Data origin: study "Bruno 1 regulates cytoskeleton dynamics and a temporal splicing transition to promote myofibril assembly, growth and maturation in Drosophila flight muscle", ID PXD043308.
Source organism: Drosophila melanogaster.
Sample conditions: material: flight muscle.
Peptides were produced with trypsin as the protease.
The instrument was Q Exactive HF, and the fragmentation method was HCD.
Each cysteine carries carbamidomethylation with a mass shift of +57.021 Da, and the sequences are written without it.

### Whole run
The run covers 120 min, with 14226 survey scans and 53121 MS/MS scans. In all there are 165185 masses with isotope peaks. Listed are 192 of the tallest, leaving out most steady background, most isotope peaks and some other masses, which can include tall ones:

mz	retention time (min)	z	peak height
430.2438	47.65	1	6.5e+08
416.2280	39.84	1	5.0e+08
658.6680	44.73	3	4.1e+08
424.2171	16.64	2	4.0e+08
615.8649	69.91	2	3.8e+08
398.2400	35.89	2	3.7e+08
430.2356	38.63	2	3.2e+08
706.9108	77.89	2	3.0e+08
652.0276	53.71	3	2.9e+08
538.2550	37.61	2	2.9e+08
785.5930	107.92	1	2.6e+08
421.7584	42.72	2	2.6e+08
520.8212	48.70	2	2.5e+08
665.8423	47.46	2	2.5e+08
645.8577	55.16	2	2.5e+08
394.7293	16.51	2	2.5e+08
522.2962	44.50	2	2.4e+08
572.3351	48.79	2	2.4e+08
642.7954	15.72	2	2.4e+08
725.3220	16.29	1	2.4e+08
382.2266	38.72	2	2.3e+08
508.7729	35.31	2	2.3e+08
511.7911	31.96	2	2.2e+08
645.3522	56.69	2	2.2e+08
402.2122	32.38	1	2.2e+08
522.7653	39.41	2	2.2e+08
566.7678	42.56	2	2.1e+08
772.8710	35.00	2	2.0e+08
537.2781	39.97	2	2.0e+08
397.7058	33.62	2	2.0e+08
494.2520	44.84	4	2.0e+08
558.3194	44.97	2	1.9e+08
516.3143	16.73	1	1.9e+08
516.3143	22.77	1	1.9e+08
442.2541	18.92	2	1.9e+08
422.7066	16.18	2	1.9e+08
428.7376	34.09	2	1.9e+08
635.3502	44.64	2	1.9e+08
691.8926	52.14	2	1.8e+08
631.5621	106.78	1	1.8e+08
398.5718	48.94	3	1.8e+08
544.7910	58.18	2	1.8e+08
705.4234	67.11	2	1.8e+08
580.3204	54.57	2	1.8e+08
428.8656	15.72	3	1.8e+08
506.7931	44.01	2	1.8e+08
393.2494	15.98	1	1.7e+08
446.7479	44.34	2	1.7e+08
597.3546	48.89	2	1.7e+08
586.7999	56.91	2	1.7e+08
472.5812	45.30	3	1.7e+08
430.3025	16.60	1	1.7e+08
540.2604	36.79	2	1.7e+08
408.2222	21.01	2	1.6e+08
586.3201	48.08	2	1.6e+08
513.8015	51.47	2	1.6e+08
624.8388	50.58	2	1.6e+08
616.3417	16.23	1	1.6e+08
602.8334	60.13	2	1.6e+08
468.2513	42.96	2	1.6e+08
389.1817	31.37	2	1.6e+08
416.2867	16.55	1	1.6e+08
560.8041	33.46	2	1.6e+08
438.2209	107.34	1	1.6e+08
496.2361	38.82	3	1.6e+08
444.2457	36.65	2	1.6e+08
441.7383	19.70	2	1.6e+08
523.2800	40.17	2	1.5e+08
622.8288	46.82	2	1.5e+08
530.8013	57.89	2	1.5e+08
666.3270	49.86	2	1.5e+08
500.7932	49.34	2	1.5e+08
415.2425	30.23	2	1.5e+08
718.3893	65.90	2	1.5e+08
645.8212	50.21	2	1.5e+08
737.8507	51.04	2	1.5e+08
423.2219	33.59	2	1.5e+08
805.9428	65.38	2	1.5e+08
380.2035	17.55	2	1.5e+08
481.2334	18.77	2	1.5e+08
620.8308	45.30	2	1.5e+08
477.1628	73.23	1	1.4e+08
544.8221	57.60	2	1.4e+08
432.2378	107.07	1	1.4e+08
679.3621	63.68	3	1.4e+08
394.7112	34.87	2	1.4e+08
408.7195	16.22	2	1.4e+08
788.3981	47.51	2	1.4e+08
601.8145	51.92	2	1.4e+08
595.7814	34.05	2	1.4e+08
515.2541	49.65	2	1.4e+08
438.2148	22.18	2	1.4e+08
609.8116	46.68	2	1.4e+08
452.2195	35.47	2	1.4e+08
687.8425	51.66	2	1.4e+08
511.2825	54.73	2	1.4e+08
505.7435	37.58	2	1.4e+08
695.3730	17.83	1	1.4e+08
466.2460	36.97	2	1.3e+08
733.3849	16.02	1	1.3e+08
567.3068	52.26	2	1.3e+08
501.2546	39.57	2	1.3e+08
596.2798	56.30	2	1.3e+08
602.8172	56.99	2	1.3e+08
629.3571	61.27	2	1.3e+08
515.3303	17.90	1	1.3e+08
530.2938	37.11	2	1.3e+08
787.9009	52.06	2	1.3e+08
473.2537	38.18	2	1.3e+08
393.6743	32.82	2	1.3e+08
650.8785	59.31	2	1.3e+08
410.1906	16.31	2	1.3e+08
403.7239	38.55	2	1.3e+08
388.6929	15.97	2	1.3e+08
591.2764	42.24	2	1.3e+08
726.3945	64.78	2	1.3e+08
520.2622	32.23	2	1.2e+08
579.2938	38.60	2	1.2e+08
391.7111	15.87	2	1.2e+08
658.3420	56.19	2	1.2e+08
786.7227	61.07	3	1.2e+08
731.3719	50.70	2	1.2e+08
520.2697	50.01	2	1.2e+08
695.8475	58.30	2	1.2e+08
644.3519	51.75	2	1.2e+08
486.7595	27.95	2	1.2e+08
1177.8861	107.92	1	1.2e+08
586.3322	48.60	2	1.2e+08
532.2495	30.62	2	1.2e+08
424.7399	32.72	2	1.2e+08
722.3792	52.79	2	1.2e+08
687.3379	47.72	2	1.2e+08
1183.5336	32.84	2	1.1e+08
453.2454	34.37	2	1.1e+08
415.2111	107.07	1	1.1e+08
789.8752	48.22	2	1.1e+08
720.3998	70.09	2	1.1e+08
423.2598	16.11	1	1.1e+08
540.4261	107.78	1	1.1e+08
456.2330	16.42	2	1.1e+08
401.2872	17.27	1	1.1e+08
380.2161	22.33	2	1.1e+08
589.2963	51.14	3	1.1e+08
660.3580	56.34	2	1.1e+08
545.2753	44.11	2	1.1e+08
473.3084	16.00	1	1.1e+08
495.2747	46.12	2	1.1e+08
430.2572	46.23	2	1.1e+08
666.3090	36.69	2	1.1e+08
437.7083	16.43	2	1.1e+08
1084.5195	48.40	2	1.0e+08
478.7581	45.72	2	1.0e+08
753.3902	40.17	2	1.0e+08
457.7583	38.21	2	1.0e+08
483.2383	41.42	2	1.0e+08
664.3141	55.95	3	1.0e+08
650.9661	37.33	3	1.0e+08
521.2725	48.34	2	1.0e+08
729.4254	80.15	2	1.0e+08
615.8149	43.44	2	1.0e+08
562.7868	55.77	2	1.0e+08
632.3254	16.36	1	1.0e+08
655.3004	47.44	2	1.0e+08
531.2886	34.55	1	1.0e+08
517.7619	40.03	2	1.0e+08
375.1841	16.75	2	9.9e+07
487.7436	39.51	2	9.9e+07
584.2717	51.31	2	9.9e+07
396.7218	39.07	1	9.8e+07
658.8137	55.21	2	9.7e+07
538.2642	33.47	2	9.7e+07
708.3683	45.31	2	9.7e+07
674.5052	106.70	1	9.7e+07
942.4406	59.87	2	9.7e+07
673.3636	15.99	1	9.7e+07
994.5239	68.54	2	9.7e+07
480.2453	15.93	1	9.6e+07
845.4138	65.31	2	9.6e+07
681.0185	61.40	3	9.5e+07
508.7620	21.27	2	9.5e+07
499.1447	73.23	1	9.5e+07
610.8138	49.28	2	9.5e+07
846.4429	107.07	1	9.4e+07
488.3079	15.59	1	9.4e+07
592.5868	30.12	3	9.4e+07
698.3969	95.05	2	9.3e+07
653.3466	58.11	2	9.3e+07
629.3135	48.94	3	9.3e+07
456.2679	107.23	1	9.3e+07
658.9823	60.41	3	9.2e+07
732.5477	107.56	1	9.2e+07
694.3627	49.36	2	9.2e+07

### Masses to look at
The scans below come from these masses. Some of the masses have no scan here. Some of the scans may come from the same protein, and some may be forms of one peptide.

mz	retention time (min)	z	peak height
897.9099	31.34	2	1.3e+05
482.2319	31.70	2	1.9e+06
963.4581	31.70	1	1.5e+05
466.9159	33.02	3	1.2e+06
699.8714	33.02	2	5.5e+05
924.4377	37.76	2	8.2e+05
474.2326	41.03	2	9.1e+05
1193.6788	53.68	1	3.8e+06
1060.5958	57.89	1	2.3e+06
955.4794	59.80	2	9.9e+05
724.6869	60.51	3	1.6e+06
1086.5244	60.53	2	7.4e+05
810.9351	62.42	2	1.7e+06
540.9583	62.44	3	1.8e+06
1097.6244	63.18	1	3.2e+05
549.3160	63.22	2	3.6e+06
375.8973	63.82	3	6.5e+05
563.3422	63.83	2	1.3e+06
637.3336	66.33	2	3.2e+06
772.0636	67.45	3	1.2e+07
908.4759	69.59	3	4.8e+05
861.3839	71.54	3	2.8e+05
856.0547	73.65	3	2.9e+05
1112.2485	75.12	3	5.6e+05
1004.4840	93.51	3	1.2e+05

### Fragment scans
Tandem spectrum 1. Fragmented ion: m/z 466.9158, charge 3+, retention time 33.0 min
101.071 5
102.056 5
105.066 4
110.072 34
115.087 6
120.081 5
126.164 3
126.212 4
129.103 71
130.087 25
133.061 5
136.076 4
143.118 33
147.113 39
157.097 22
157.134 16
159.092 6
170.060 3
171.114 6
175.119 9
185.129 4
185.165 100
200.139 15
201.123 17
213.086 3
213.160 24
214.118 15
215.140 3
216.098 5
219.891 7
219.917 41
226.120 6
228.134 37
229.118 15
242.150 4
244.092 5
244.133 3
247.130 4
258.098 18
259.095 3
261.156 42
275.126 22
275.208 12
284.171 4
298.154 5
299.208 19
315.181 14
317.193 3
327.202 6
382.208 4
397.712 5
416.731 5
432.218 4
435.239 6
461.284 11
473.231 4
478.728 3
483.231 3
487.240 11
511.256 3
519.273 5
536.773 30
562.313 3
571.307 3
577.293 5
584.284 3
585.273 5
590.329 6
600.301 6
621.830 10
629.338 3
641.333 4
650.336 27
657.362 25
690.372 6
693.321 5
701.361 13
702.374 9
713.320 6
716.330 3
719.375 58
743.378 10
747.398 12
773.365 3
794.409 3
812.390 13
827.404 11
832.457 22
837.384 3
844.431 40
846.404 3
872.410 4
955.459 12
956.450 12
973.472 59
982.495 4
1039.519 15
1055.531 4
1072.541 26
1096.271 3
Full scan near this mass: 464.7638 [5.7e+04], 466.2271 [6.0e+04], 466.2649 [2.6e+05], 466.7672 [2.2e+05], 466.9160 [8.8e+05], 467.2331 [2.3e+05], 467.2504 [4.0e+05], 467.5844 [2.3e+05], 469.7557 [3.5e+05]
Sequence: VGGIVETNRPDNK
Confidence: firm, 99%
Also possible: none
Source protein: 26S proteasome non-ATPase regulatory subunit 6 (Rpn7, Q9V3G7)
Assignments:
immonium E: 102.056
a2: 129.103
y1-NH3: 130.087
y1: 147.113
b2: 157.097
b3: 214.118
internal-GGI: 228.134
y2-NH3: 244.133
y2: 261.156
a4: 299.208
b4: 327.202
y4: 473.231
y8-NH3^2+: 478.728
internal-NRPD: 483.231
y8^2+: 487.240
y9^2+: 536.773
y11^2+: 621.830
y5: 629.338
y12-H2O^2+: 641.333
y12^2+: 650.336
y6: 743.378
y7-NH3: 827.404
y7: 844.431
y8-H2O: 955.459
y8-NH3: 956.450
y8: 973.472
y9: 1072.541
Looks chimeric with: VIEEWKK/2 at m/z 466.27, with b2 213.160, y2 275.208, y3 461.284, y4 590.329, y5 719.375, y6 832.457

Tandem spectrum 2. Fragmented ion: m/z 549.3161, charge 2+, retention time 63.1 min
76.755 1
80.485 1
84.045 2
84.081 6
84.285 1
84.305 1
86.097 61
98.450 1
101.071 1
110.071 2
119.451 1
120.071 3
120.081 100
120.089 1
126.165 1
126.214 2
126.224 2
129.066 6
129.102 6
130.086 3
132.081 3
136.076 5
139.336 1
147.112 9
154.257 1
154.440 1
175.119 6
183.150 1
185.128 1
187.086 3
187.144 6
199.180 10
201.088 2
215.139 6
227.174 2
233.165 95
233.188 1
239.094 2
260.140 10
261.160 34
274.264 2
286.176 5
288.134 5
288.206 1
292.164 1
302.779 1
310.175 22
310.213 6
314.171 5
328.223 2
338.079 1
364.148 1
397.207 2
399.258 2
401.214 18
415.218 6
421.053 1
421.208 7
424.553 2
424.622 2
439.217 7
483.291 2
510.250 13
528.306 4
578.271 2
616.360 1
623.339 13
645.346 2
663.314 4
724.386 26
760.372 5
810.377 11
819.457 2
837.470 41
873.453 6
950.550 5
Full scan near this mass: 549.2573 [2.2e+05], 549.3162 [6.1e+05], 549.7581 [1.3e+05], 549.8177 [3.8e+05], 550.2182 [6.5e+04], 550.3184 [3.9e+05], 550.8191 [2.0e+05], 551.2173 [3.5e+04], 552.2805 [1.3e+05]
Sequence: FLLTLAEYK
Confidence: firm, 99%
Also possible: none
Source protein: 26S proteasome non-ATPase regulatory subunit 6 (Rpn7, Q9V3G7)
Assignments:
immonium E-H2O: 84.045
immonium K-NH3: 84.081
immonium L/I: 86.097
immonium F: 120.081
y1-H2O: 129.102
y1-NH3: 130.086
immonium Y: 136.076
y1: 147.112
internal-LA: 185.128
internal-LT-CO: 187.144
internal-LL-CO: 199.180
internal-AE: 201.088
internal-LT: 215.139
internal-LL: 227.174
a2: 233.165
b2: 261.160
internal-TLA: 286.176
y2-H2O: 292.164
y2: 310.175
internal-LLT-H2O: 310.213
internal-LAE: 314.171
internal-LLT: 328.223
internal-AEY: 364.148
internal-LTLA: 399.258
internal-TLAE: 415.218
y3-H2O: 421.208
y3: 439.217
y4: 510.250
y5: 623.339
y6: 724.386
y7-H2O: 819.457
y7: 837.470
y8: 950.550

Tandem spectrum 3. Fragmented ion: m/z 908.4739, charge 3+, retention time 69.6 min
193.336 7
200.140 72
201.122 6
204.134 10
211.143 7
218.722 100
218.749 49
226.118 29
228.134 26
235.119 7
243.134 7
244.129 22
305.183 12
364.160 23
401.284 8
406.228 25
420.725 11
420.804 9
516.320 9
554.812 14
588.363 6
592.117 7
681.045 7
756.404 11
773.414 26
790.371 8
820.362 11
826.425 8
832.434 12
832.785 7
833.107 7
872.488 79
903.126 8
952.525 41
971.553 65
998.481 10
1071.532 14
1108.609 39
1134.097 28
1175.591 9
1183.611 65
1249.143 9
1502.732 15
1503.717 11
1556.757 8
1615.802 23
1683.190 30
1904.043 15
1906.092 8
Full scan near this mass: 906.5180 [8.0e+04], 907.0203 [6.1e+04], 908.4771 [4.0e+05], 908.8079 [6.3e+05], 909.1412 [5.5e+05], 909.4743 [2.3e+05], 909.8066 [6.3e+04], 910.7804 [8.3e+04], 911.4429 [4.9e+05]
Sequence: NINDPEHPLTLEELHVVQEDLIR
Confidence: good, 90%
Also possible: none
Source protein: MIP18 family protein galla-2 (galla-2, Q9VTC4)
Assignments:
a2: 200.140
internal-PL: 211.143
b2: 228.134
internal-HP: 235.119
internal-LE: 243.134
internal-PEH: 364.160
y3: 401.284
y4: 516.320
y9^2+: 554.812
y6: 773.414
b7: 820.362
y7: 872.488
y16^2+: 952.525
y8: 971.553
y9: 1108.609
y19^2+: 1134.097
b13: 1502.732
b14: 1615.802
y16: 1904.043

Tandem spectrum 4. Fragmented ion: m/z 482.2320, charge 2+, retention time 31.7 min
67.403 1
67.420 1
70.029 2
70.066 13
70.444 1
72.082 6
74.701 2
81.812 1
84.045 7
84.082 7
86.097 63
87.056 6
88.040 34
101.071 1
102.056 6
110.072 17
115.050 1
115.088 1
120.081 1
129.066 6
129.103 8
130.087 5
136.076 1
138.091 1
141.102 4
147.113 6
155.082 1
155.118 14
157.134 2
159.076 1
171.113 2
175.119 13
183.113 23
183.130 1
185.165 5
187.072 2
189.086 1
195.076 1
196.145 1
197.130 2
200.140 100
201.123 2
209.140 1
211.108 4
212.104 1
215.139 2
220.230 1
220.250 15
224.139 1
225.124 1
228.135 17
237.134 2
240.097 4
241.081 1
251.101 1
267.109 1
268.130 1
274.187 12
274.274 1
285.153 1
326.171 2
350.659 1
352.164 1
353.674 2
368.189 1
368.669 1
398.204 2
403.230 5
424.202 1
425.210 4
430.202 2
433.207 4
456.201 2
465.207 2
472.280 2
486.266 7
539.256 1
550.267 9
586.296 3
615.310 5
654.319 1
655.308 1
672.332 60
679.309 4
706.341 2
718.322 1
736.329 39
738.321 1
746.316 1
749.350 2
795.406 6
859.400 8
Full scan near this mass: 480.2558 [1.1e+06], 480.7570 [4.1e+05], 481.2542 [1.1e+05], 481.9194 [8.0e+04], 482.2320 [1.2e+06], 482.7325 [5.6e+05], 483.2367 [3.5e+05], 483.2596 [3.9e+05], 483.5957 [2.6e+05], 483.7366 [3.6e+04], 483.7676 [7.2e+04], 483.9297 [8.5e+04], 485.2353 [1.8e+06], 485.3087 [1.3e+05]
Sequence: NLGEM[Oxidation]EVR
Confidence: firm, 99%
Also possible: none
Source protein: 26S proteasome non-ATPase regulatory subunit 6 (Rpn7, Q9V3G7)
Assignments:
immonium V: 72.082
immonium E-H2O: 84.045
immonium L/I: 86.097
a1: 87.056
immonium E: 102.056
internal-GE-CO: 159.076
internal-LG: 171.113
y1: 175.119
internal-GE: 187.072
a2: 200.140
b2-NH3: 211.108
b2: 228.135
b3-NH3: 268.130
y2: 274.187
b3: 285.153
y6^2+: 368.669
y3: 403.230
y7^2+: 425.210
y4-CH4SO: 486.266
y4: 550.267
y5-CH4SO: 615.310
y6-CH4SO: 672.332
y5: 679.309
y6-H2O: 718.322
y6: 736.329

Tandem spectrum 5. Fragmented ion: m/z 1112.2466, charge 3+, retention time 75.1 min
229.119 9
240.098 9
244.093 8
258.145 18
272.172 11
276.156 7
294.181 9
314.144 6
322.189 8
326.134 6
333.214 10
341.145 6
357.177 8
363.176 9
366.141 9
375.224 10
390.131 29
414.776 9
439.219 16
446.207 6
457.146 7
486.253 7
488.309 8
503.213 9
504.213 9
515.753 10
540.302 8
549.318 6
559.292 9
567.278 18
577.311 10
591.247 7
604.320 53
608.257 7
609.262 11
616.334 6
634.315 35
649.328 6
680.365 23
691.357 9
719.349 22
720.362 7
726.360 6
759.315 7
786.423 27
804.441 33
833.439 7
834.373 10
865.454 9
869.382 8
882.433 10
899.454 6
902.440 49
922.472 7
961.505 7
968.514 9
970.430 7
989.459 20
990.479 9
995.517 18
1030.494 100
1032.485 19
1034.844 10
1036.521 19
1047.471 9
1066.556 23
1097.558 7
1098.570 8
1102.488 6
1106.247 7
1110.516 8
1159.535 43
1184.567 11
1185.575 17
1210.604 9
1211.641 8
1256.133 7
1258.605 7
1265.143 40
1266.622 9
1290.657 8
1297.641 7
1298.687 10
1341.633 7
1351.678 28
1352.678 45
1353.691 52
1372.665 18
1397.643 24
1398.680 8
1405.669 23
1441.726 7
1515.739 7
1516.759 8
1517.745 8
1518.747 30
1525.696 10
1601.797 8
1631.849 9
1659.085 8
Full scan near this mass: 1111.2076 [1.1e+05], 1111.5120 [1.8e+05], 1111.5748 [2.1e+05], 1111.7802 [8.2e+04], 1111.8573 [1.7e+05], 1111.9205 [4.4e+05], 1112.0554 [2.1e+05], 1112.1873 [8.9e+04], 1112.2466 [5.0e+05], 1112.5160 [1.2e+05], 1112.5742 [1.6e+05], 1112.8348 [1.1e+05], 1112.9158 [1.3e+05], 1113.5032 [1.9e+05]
Sequence: unknown

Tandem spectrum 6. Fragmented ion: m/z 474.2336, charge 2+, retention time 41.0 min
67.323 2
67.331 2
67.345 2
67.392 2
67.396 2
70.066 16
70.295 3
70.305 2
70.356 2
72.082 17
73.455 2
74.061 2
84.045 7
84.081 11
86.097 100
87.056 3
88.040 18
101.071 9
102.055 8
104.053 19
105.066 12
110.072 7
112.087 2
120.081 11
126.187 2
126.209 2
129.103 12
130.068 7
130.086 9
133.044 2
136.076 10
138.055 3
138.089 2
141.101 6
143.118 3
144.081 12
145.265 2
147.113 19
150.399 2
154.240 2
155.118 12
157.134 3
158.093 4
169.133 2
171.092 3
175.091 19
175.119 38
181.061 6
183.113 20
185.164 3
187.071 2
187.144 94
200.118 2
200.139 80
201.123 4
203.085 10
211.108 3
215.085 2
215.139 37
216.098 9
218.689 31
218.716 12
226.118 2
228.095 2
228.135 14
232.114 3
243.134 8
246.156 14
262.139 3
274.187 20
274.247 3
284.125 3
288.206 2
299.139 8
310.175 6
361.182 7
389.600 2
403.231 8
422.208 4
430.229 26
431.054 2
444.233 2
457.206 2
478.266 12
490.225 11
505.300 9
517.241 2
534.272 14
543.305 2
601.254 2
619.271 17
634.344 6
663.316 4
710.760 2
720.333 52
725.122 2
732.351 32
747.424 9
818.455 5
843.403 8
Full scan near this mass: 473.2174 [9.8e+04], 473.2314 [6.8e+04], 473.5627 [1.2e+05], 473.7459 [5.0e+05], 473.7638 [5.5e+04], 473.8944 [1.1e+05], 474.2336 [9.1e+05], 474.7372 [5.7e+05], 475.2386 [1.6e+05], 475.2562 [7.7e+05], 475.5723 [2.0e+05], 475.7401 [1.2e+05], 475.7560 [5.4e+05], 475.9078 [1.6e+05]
Relative to scan 4, the neutral mass is about 16.00 Da lighter. Shared peaks include scan 4's b2, y1, y2 and y3. Moved by the same mass: that scan's y4 to 534.272, y5 to 663.316, y6 to 720.333.
Sequence: NLGEMEVR
Confidence: firm, 99%
Also possible: none
Source protein: 26S proteasome non-ATPase regulatory subunit 6 (Rpn7, Q9V3G7)
Assignments:
immonium V: 72.082
immonium E-H2O: 84.045
immonium L/I: 86.097
a1: 87.056
immonium E: 102.055
immonium M: 104.053
immonium R-NH3: 112.087
y1-NH3: 158.093
y1: 175.119
a2: 200.139
b2-NH3: 211.108
b2: 228.135
y2: 274.187
y3: 403.231
y4-NH3: 517.241
y4: 534.272
y5: 663.316
y6: 720.333

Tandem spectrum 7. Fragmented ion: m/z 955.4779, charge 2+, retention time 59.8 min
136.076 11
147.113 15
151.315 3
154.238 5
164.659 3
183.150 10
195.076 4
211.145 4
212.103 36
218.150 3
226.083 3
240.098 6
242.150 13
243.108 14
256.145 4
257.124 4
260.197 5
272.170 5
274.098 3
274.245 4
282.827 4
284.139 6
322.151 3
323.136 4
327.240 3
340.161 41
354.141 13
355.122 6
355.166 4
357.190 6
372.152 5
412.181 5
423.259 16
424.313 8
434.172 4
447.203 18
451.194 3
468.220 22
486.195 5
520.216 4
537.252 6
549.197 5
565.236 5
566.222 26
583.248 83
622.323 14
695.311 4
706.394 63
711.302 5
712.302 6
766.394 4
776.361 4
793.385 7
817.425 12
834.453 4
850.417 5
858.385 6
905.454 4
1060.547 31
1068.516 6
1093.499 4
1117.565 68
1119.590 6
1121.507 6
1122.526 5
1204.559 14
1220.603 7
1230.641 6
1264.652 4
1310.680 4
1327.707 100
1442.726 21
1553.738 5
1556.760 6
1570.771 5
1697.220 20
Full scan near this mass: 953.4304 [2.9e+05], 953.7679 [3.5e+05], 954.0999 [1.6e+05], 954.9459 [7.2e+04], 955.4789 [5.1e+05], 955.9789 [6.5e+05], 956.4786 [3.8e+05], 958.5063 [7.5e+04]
Sequence: PNQQDPIGPEQPWYLK
Confidence: firm, 99%
Also possible: none
Source protein: Calcium channel flower (fwe, Q95T12)
Assignments:
immonium Y: 136.076
y1: 147.113
internal-PI-CO: 183.150
b2-NH3: 195.076
internal-PI: 211.145
b2: 212.103
internal-NQ: 243.108
internal-PW-CO: 256.145
internal-QQ: 257.124
y2: 260.197
internal-PW: 284.139
b3-H2O: 322.151
b3-NH3: 323.136
b3: 340.161
internal-QQD: 372.152
internal-GPEQ: 412.181
y3: 423.259
internal-PWY: 447.203
b4-NH3: 451.194
b4: 468.220
internal-NQQD: 486.195
b5-H2O: 565.236
b5-NH3: 566.222
b5: 583.248
internal-PIGPEQ: 622.323
y5: 706.394
b7-NH3: 776.361
b7: 793.385
y6-NH3: 817.425
y6: 834.453
y8: 1060.547
y9: 1117.565
b11: 1204.559
y10: 1230.641
y11-NH3: 1310.680
y11: 1327.707
y12: 1442.726

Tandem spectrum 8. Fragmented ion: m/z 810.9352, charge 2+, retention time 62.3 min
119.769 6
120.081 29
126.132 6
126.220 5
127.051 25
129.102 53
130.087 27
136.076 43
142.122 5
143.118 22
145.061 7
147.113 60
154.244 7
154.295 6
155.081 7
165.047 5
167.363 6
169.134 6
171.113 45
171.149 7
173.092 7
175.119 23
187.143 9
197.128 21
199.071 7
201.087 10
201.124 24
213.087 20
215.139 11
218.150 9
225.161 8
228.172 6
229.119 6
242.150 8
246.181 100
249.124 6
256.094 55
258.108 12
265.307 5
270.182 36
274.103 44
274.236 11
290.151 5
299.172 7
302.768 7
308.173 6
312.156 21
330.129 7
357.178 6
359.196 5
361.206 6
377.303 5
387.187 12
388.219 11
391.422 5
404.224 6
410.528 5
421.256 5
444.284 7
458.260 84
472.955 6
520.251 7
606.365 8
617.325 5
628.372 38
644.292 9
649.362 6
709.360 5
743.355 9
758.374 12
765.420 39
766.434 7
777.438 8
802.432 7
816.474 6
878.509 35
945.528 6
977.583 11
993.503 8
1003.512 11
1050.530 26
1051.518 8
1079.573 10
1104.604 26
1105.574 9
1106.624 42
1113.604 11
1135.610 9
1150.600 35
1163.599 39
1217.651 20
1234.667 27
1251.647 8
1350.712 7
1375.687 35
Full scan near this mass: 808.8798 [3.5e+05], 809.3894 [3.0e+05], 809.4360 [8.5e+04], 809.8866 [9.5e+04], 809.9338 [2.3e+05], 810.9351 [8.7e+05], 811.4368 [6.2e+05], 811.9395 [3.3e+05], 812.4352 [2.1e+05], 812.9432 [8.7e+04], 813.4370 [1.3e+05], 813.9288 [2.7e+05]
Sequence: GSEIQEVLHGLPDVK
Confidence: firm, 99%
Also possible: none
Source protein: 26S proteasome non-ATPase regulatory subunit 6 (Rpn7, Q9V3G7)
Assignments:
b2-H2O: 127.051
y1-H2O: 129.102
y1-NH3: 130.087
internal-GL-CO: 143.118
b2: 145.061
y1: 147.113
internal-GL: 171.113
internal-EV-CO: 201.124
internal-PD: 213.087
y2-H2O: 228.172
internal-EV: 229.119
internal-IQ: 242.150
y2: 246.181
b3-H2O: 256.094
internal-QE: 258.108
b3: 274.103
internal-LHG: 308.173
internal-PDV: 312.156
internal-QEV: 357.178
y3: 361.206
b4: 387.187
internal-LHGL: 421.256
y4: 458.260
y6: 628.372
b6: 644.292
b7: 743.355
y7: 765.420
precursor-NH3^2+: 802.432
y8: 878.509
y9: 977.583
b9: 993.503
b10: 1050.530
y10: 1106.624
a11: 1135.610
b11: 1163.599
y11-NH3: 1217.651
y11: 1234.667
b13: 1375.687

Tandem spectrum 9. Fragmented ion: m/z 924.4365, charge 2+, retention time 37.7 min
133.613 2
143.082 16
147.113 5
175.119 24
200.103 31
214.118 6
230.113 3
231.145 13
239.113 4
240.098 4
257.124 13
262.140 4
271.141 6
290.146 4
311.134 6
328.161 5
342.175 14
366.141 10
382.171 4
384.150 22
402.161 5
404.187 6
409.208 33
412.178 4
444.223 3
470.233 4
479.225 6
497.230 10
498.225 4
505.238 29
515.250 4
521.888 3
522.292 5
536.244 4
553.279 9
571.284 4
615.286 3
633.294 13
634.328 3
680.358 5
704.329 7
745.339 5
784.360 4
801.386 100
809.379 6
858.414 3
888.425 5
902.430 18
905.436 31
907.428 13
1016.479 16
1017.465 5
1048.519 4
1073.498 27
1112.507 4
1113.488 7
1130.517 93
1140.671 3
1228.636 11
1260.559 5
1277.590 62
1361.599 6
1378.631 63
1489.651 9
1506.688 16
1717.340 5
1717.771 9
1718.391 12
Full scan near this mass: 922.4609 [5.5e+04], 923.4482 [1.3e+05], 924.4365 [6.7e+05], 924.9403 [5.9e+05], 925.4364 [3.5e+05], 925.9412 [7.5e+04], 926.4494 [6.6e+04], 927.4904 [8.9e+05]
Sequence: AAAQQTFGGNTPAQTNDR
Confidence: firm, 99%
Also possible: none
Source protein: Calcium channel flower (fwe, Q95T12)
Assignments:
b2: 143.082
y1: 175.119
internal-AQ: 200.103
b3: 214.118
internal-QT: 230.113
internal-QQ: 257.124
internal-AAQ: 271.141
y2: 290.146
internal-AQQ: 328.161
b4: 342.175
y3: 404.187
b5: 470.233
y4: 505.238
b6-H2O: 553.279
b6: 571.284
y5-H2O: 615.286
y5: 633.294
y6: 704.329
y14-NH3^2+: 745.339
y7-NH3: 784.360
y7: 801.386
y8: 902.430
y9: 1016.479
y10: 1073.498
y11-H2O: 1112.507
y11-NH3: 1113.488
y11: 1130.517
y12-NH3: 1260.559
y12: 1277.590
y13-NH3: 1361.599
y13: 1378.631
y14-NH3: 1489.651
y14: 1506.688

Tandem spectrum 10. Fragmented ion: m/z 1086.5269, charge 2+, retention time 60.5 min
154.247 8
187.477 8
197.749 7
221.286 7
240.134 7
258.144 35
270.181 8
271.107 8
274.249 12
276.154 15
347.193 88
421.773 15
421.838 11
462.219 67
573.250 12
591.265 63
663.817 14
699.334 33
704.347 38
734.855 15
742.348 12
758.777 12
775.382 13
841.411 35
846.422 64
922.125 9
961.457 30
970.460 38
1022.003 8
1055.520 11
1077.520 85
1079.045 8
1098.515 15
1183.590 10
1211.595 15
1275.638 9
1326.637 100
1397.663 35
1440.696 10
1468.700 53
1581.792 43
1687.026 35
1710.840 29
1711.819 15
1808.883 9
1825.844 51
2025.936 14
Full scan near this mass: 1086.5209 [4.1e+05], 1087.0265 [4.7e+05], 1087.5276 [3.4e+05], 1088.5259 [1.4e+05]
Sequence: ENNRVEVEQLDAAIEDAEK
Confidence: firm, 99%
Also possible: none
Source protein: 26S proteasome non-ATPase regulatory subunit 6 (Rpn7, Q9V3G7)
Assignments:
y2-H2O: 258.144
y2: 276.154
y3: 347.193
y4: 462.219
y5-H2O: 573.250
y5: 591.265
b11^2+: 663.817
b12^2+: 699.334
y6: 704.347
b13^2+: 734.855
b6: 742.348
y7: 775.382
b7: 841.411
y8: 846.422
y9: 961.457
b8: 970.460
y18^2+: 1022.003
precursor-H2O^2+: 1077.520
b9: 1098.515
b10: 1211.595
b11: 1326.637
b12: 1397.663
b13: 1468.700
b14: 1581.792
b15: 1710.840
b16: 1825.844
b18: 2025.936

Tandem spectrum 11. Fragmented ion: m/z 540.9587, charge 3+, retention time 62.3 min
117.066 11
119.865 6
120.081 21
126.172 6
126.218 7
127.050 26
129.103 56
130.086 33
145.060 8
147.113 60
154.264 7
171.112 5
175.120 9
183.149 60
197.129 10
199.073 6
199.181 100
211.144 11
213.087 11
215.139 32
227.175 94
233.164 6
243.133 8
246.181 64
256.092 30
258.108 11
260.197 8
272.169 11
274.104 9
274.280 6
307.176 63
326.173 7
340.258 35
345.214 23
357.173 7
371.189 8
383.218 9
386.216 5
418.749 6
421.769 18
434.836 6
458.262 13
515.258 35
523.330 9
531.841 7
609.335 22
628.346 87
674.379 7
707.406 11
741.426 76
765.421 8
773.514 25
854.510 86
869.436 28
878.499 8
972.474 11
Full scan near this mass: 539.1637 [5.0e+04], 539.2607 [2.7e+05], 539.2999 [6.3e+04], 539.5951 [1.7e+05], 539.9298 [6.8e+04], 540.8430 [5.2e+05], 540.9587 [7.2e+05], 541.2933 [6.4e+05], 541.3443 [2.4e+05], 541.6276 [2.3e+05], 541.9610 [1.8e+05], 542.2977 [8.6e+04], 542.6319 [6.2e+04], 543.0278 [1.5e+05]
Same neutral mass as scan 8, at another charge and at about the same time. The peaks in common include that scan's b2, b3, y1, y2, y4, y7 and y8.
Sequence: GSEIQEVLHGLPDVK
Confidence: firm, 99%
Also possible: none
Source protein: 26S proteasome non-ATPase regulatory subunit 6 (Rpn7, Q9V3G7)
Assignments:
a2: 117.066
b2-H2O: 127.050
y1-H2O: 129.103
y1-NH3: 130.086
b2: 145.060
y1: 147.113
y2: 246.181
b3-H2O: 256.092
b3: 274.104
internal-LPD: 326.173
y7^2+: 383.218
y4: 458.262
y11-NH3^2+: 609.335
y12^2+: 674.379
y7: 765.421
y8: 878.499

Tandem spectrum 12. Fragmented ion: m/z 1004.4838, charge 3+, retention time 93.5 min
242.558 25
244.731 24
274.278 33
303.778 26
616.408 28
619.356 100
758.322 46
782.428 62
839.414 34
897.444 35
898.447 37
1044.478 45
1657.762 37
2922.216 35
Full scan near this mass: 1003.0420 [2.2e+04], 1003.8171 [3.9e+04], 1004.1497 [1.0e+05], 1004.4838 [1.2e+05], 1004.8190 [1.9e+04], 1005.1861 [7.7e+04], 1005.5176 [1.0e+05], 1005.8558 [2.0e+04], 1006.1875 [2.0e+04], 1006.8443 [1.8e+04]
Sequence: AAATFFLDTVSTFTSYELM[Oxidation]DYPTFVR picked at isotope +2
Confidence: tentative, 60%
Also possible: none
Source protein: 26S proteasome non-ATPase regulatory subunit 6 (Rpn7, Q9V3G7), if the peptide is right
Assignments:
y5: 619.356
y6: 782.428
y7: 897.444
y7 M+1: 898.447
y8: 1044.478

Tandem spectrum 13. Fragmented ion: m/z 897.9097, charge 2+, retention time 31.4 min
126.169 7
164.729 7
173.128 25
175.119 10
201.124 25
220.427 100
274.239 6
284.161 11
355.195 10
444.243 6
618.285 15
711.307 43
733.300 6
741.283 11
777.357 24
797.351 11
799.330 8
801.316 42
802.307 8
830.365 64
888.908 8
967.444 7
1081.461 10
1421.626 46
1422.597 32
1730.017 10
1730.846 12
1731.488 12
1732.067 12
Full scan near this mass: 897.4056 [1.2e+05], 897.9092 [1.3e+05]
Sequence: TVTAPDQNHPDGQEER picked at isotope +1
Confidence: good, 90%
Also possible: none
Source protein: Presenilin homolog (Psn, O02194)
Assignments:
a2: 173.128
y1: 175.119
b2: 201.124
b3-H2O: 284.161
b4-H2O: 355.195
y5: 618.285
y12^2+: 711.307
y14^2+: 797.351
y7: 830.365
y9: 1081.461

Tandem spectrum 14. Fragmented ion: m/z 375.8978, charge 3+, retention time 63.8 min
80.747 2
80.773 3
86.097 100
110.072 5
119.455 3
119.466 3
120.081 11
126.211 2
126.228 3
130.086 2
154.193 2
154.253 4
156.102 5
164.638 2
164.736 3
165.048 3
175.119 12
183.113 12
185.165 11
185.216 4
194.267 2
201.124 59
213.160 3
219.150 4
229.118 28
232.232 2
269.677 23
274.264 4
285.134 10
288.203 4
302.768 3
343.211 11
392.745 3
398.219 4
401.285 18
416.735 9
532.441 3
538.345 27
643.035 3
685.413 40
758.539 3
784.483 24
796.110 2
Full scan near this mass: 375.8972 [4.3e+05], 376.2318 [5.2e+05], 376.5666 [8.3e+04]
Sequence: LDIVFHLIR
Confidence: firm, 99%
Also possible: none
Source protein: 26S proteasome non-ATPase regulatory subunit 6 (Rpn7, Q9V3G7)
Assignments:
immonium L/I: 86.097
immonium H: 110.072
immonium F: 120.081
y1: 175.119
internal-IV-CO: 185.165
a2: 201.124
internal-IV: 213.160
b2: 229.118
y4^2+: 269.677
internal-FH: 285.134
y2: 288.203
y5^2+: 343.211
y6^2+: 392.745
internal-FHL: 398.219
y3: 401.285
y4: 538.345
y5: 685.413
y6: 784.483

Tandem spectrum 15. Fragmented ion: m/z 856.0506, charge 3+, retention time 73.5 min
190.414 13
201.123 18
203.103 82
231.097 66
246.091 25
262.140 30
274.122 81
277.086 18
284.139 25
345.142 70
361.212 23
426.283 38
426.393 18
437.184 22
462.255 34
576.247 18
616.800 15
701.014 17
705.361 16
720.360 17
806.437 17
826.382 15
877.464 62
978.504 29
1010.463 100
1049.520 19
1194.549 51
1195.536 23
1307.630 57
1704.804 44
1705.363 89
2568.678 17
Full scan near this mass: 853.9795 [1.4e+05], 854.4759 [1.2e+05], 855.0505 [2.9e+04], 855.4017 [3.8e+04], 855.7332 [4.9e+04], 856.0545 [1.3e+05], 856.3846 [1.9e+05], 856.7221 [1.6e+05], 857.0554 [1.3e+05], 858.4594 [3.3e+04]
Sequence: TENMAPWYEHICSELGWTVDK
Confidence: good, 90%
Also possible: none
Source protein: 26S proteasome non-ATPase regulatory subunit 6 (Rpn7, Q9V3G7)
Assignments:
internal-TV: 201.123
a2: 203.103
b2: 231.097
internal-NM: 246.091
y2: 262.140
internal-IC: 274.122
internal-PW: 284.139
b3: 345.142
y3: 361.212
y4: 462.255
internal-PWYE: 576.247
y6: 705.361
y16^2+: 1010.463
y10: 1194.549
y11: 1307.630

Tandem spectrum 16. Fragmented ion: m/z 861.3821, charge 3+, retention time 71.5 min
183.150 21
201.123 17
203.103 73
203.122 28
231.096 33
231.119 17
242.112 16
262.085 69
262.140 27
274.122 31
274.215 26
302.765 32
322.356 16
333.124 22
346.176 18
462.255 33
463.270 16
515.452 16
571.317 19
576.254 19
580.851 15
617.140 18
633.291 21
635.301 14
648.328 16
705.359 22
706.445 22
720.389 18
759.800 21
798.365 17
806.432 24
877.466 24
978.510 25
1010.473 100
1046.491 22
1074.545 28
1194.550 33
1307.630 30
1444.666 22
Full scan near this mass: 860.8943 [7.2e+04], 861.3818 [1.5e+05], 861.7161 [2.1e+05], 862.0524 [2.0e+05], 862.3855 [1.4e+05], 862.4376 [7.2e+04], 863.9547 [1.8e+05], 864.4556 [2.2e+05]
Against scan 15, this peptide measures about 15.99 Da heavier. Shared peaks include scan 15's b2, y2, y4, y6, y10, y11 and y16^2+.
Sequence: TENM[Oxidation]APWYEHICSELGWTVDK
Confidence: good, 90%
Also possible: none
Source protein: 26S proteasome non-ATPase regulatory subunit 6 (Rpn7, Q9V3G7)
Assignments:
a2: 203.103
b2: 231.096
y2: 262.140
internal-NM[Oxidation]A: 333.124
y4: 462.255
y5: 648.328
y6: 705.359
y16^2+: 1010.473
y10: 1194.550
y11: 1307.630
y12: 1444.666

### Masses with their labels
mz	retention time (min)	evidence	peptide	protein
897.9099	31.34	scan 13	TVTAPDQNHPDGQEER picked at isotope +1	Psn
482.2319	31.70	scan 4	NLGEM[Oxidation]EVR	Rpn7
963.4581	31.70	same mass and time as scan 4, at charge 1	NLGEM[Oxidation]EVR	Rpn7
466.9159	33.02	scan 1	VGGIVETNRPDNK	Rpn7
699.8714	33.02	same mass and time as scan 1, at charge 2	VGGIVETNRPDNK	Rpn7
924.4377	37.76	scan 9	AAAQQTFGGNTPAQTNDR	fwe
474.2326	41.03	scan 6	NLGEMEVR	Rpn7
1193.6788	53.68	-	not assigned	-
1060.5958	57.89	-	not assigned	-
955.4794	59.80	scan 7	PNQQDPIGPEQPWYLK	fwe
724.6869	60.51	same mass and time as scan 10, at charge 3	ENNRVEVEQLDAAIEDAEK	Rpn7
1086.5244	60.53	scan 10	ENNRVEVEQLDAAIEDAEK	Rpn7
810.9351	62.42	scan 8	GSEIQEVLHGLPDVK	Rpn7
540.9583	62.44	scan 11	GSEIQEVLHGLPDVK	Rpn7
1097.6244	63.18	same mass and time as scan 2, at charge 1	FLLTLAEYK	Rpn7
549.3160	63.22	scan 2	FLLTLAEYK	Rpn7
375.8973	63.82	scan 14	LDIVFHLIR	Rpn7
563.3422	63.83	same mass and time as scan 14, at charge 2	LDIVFHLIR	Rpn7
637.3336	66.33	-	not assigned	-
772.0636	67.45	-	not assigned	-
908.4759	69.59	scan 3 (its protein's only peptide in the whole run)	NINDPEHPLTLEELHVVQEDLIR	galla-2 (rests on one peptide)
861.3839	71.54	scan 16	TENM[Oxidation]APWYEHICSELGWTVDK	Rpn7
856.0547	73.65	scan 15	TENMAPWYEHICSELGWTVDK	Rpn7
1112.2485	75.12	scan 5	not assigned	-
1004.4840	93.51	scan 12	AAATFFLDTVSTFTSYELM[Oxidation]DYPTFVR picked at isotope +2 (uncertain)	Rpn7, if the peptide is right

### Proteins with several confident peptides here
- Scans 1, 2, 4, 6, 8, 10, 11, 14, 15 and 16: 7 peptides of 26S proteasome non-ATPase regulatory subunit 6 (Rpn7, Q9V3G7). These scans cover residues 24-32, 47-67, 75-101, 138-146, 243-257 and 350-362 of its 389 residues. Scan 12 may belong here too.
- Scans 7 and 9: 2 peptides of Calcium channel flower (fwe, Q95T12). These scans cover residues 14-29 and 155-172 of its 194 residues.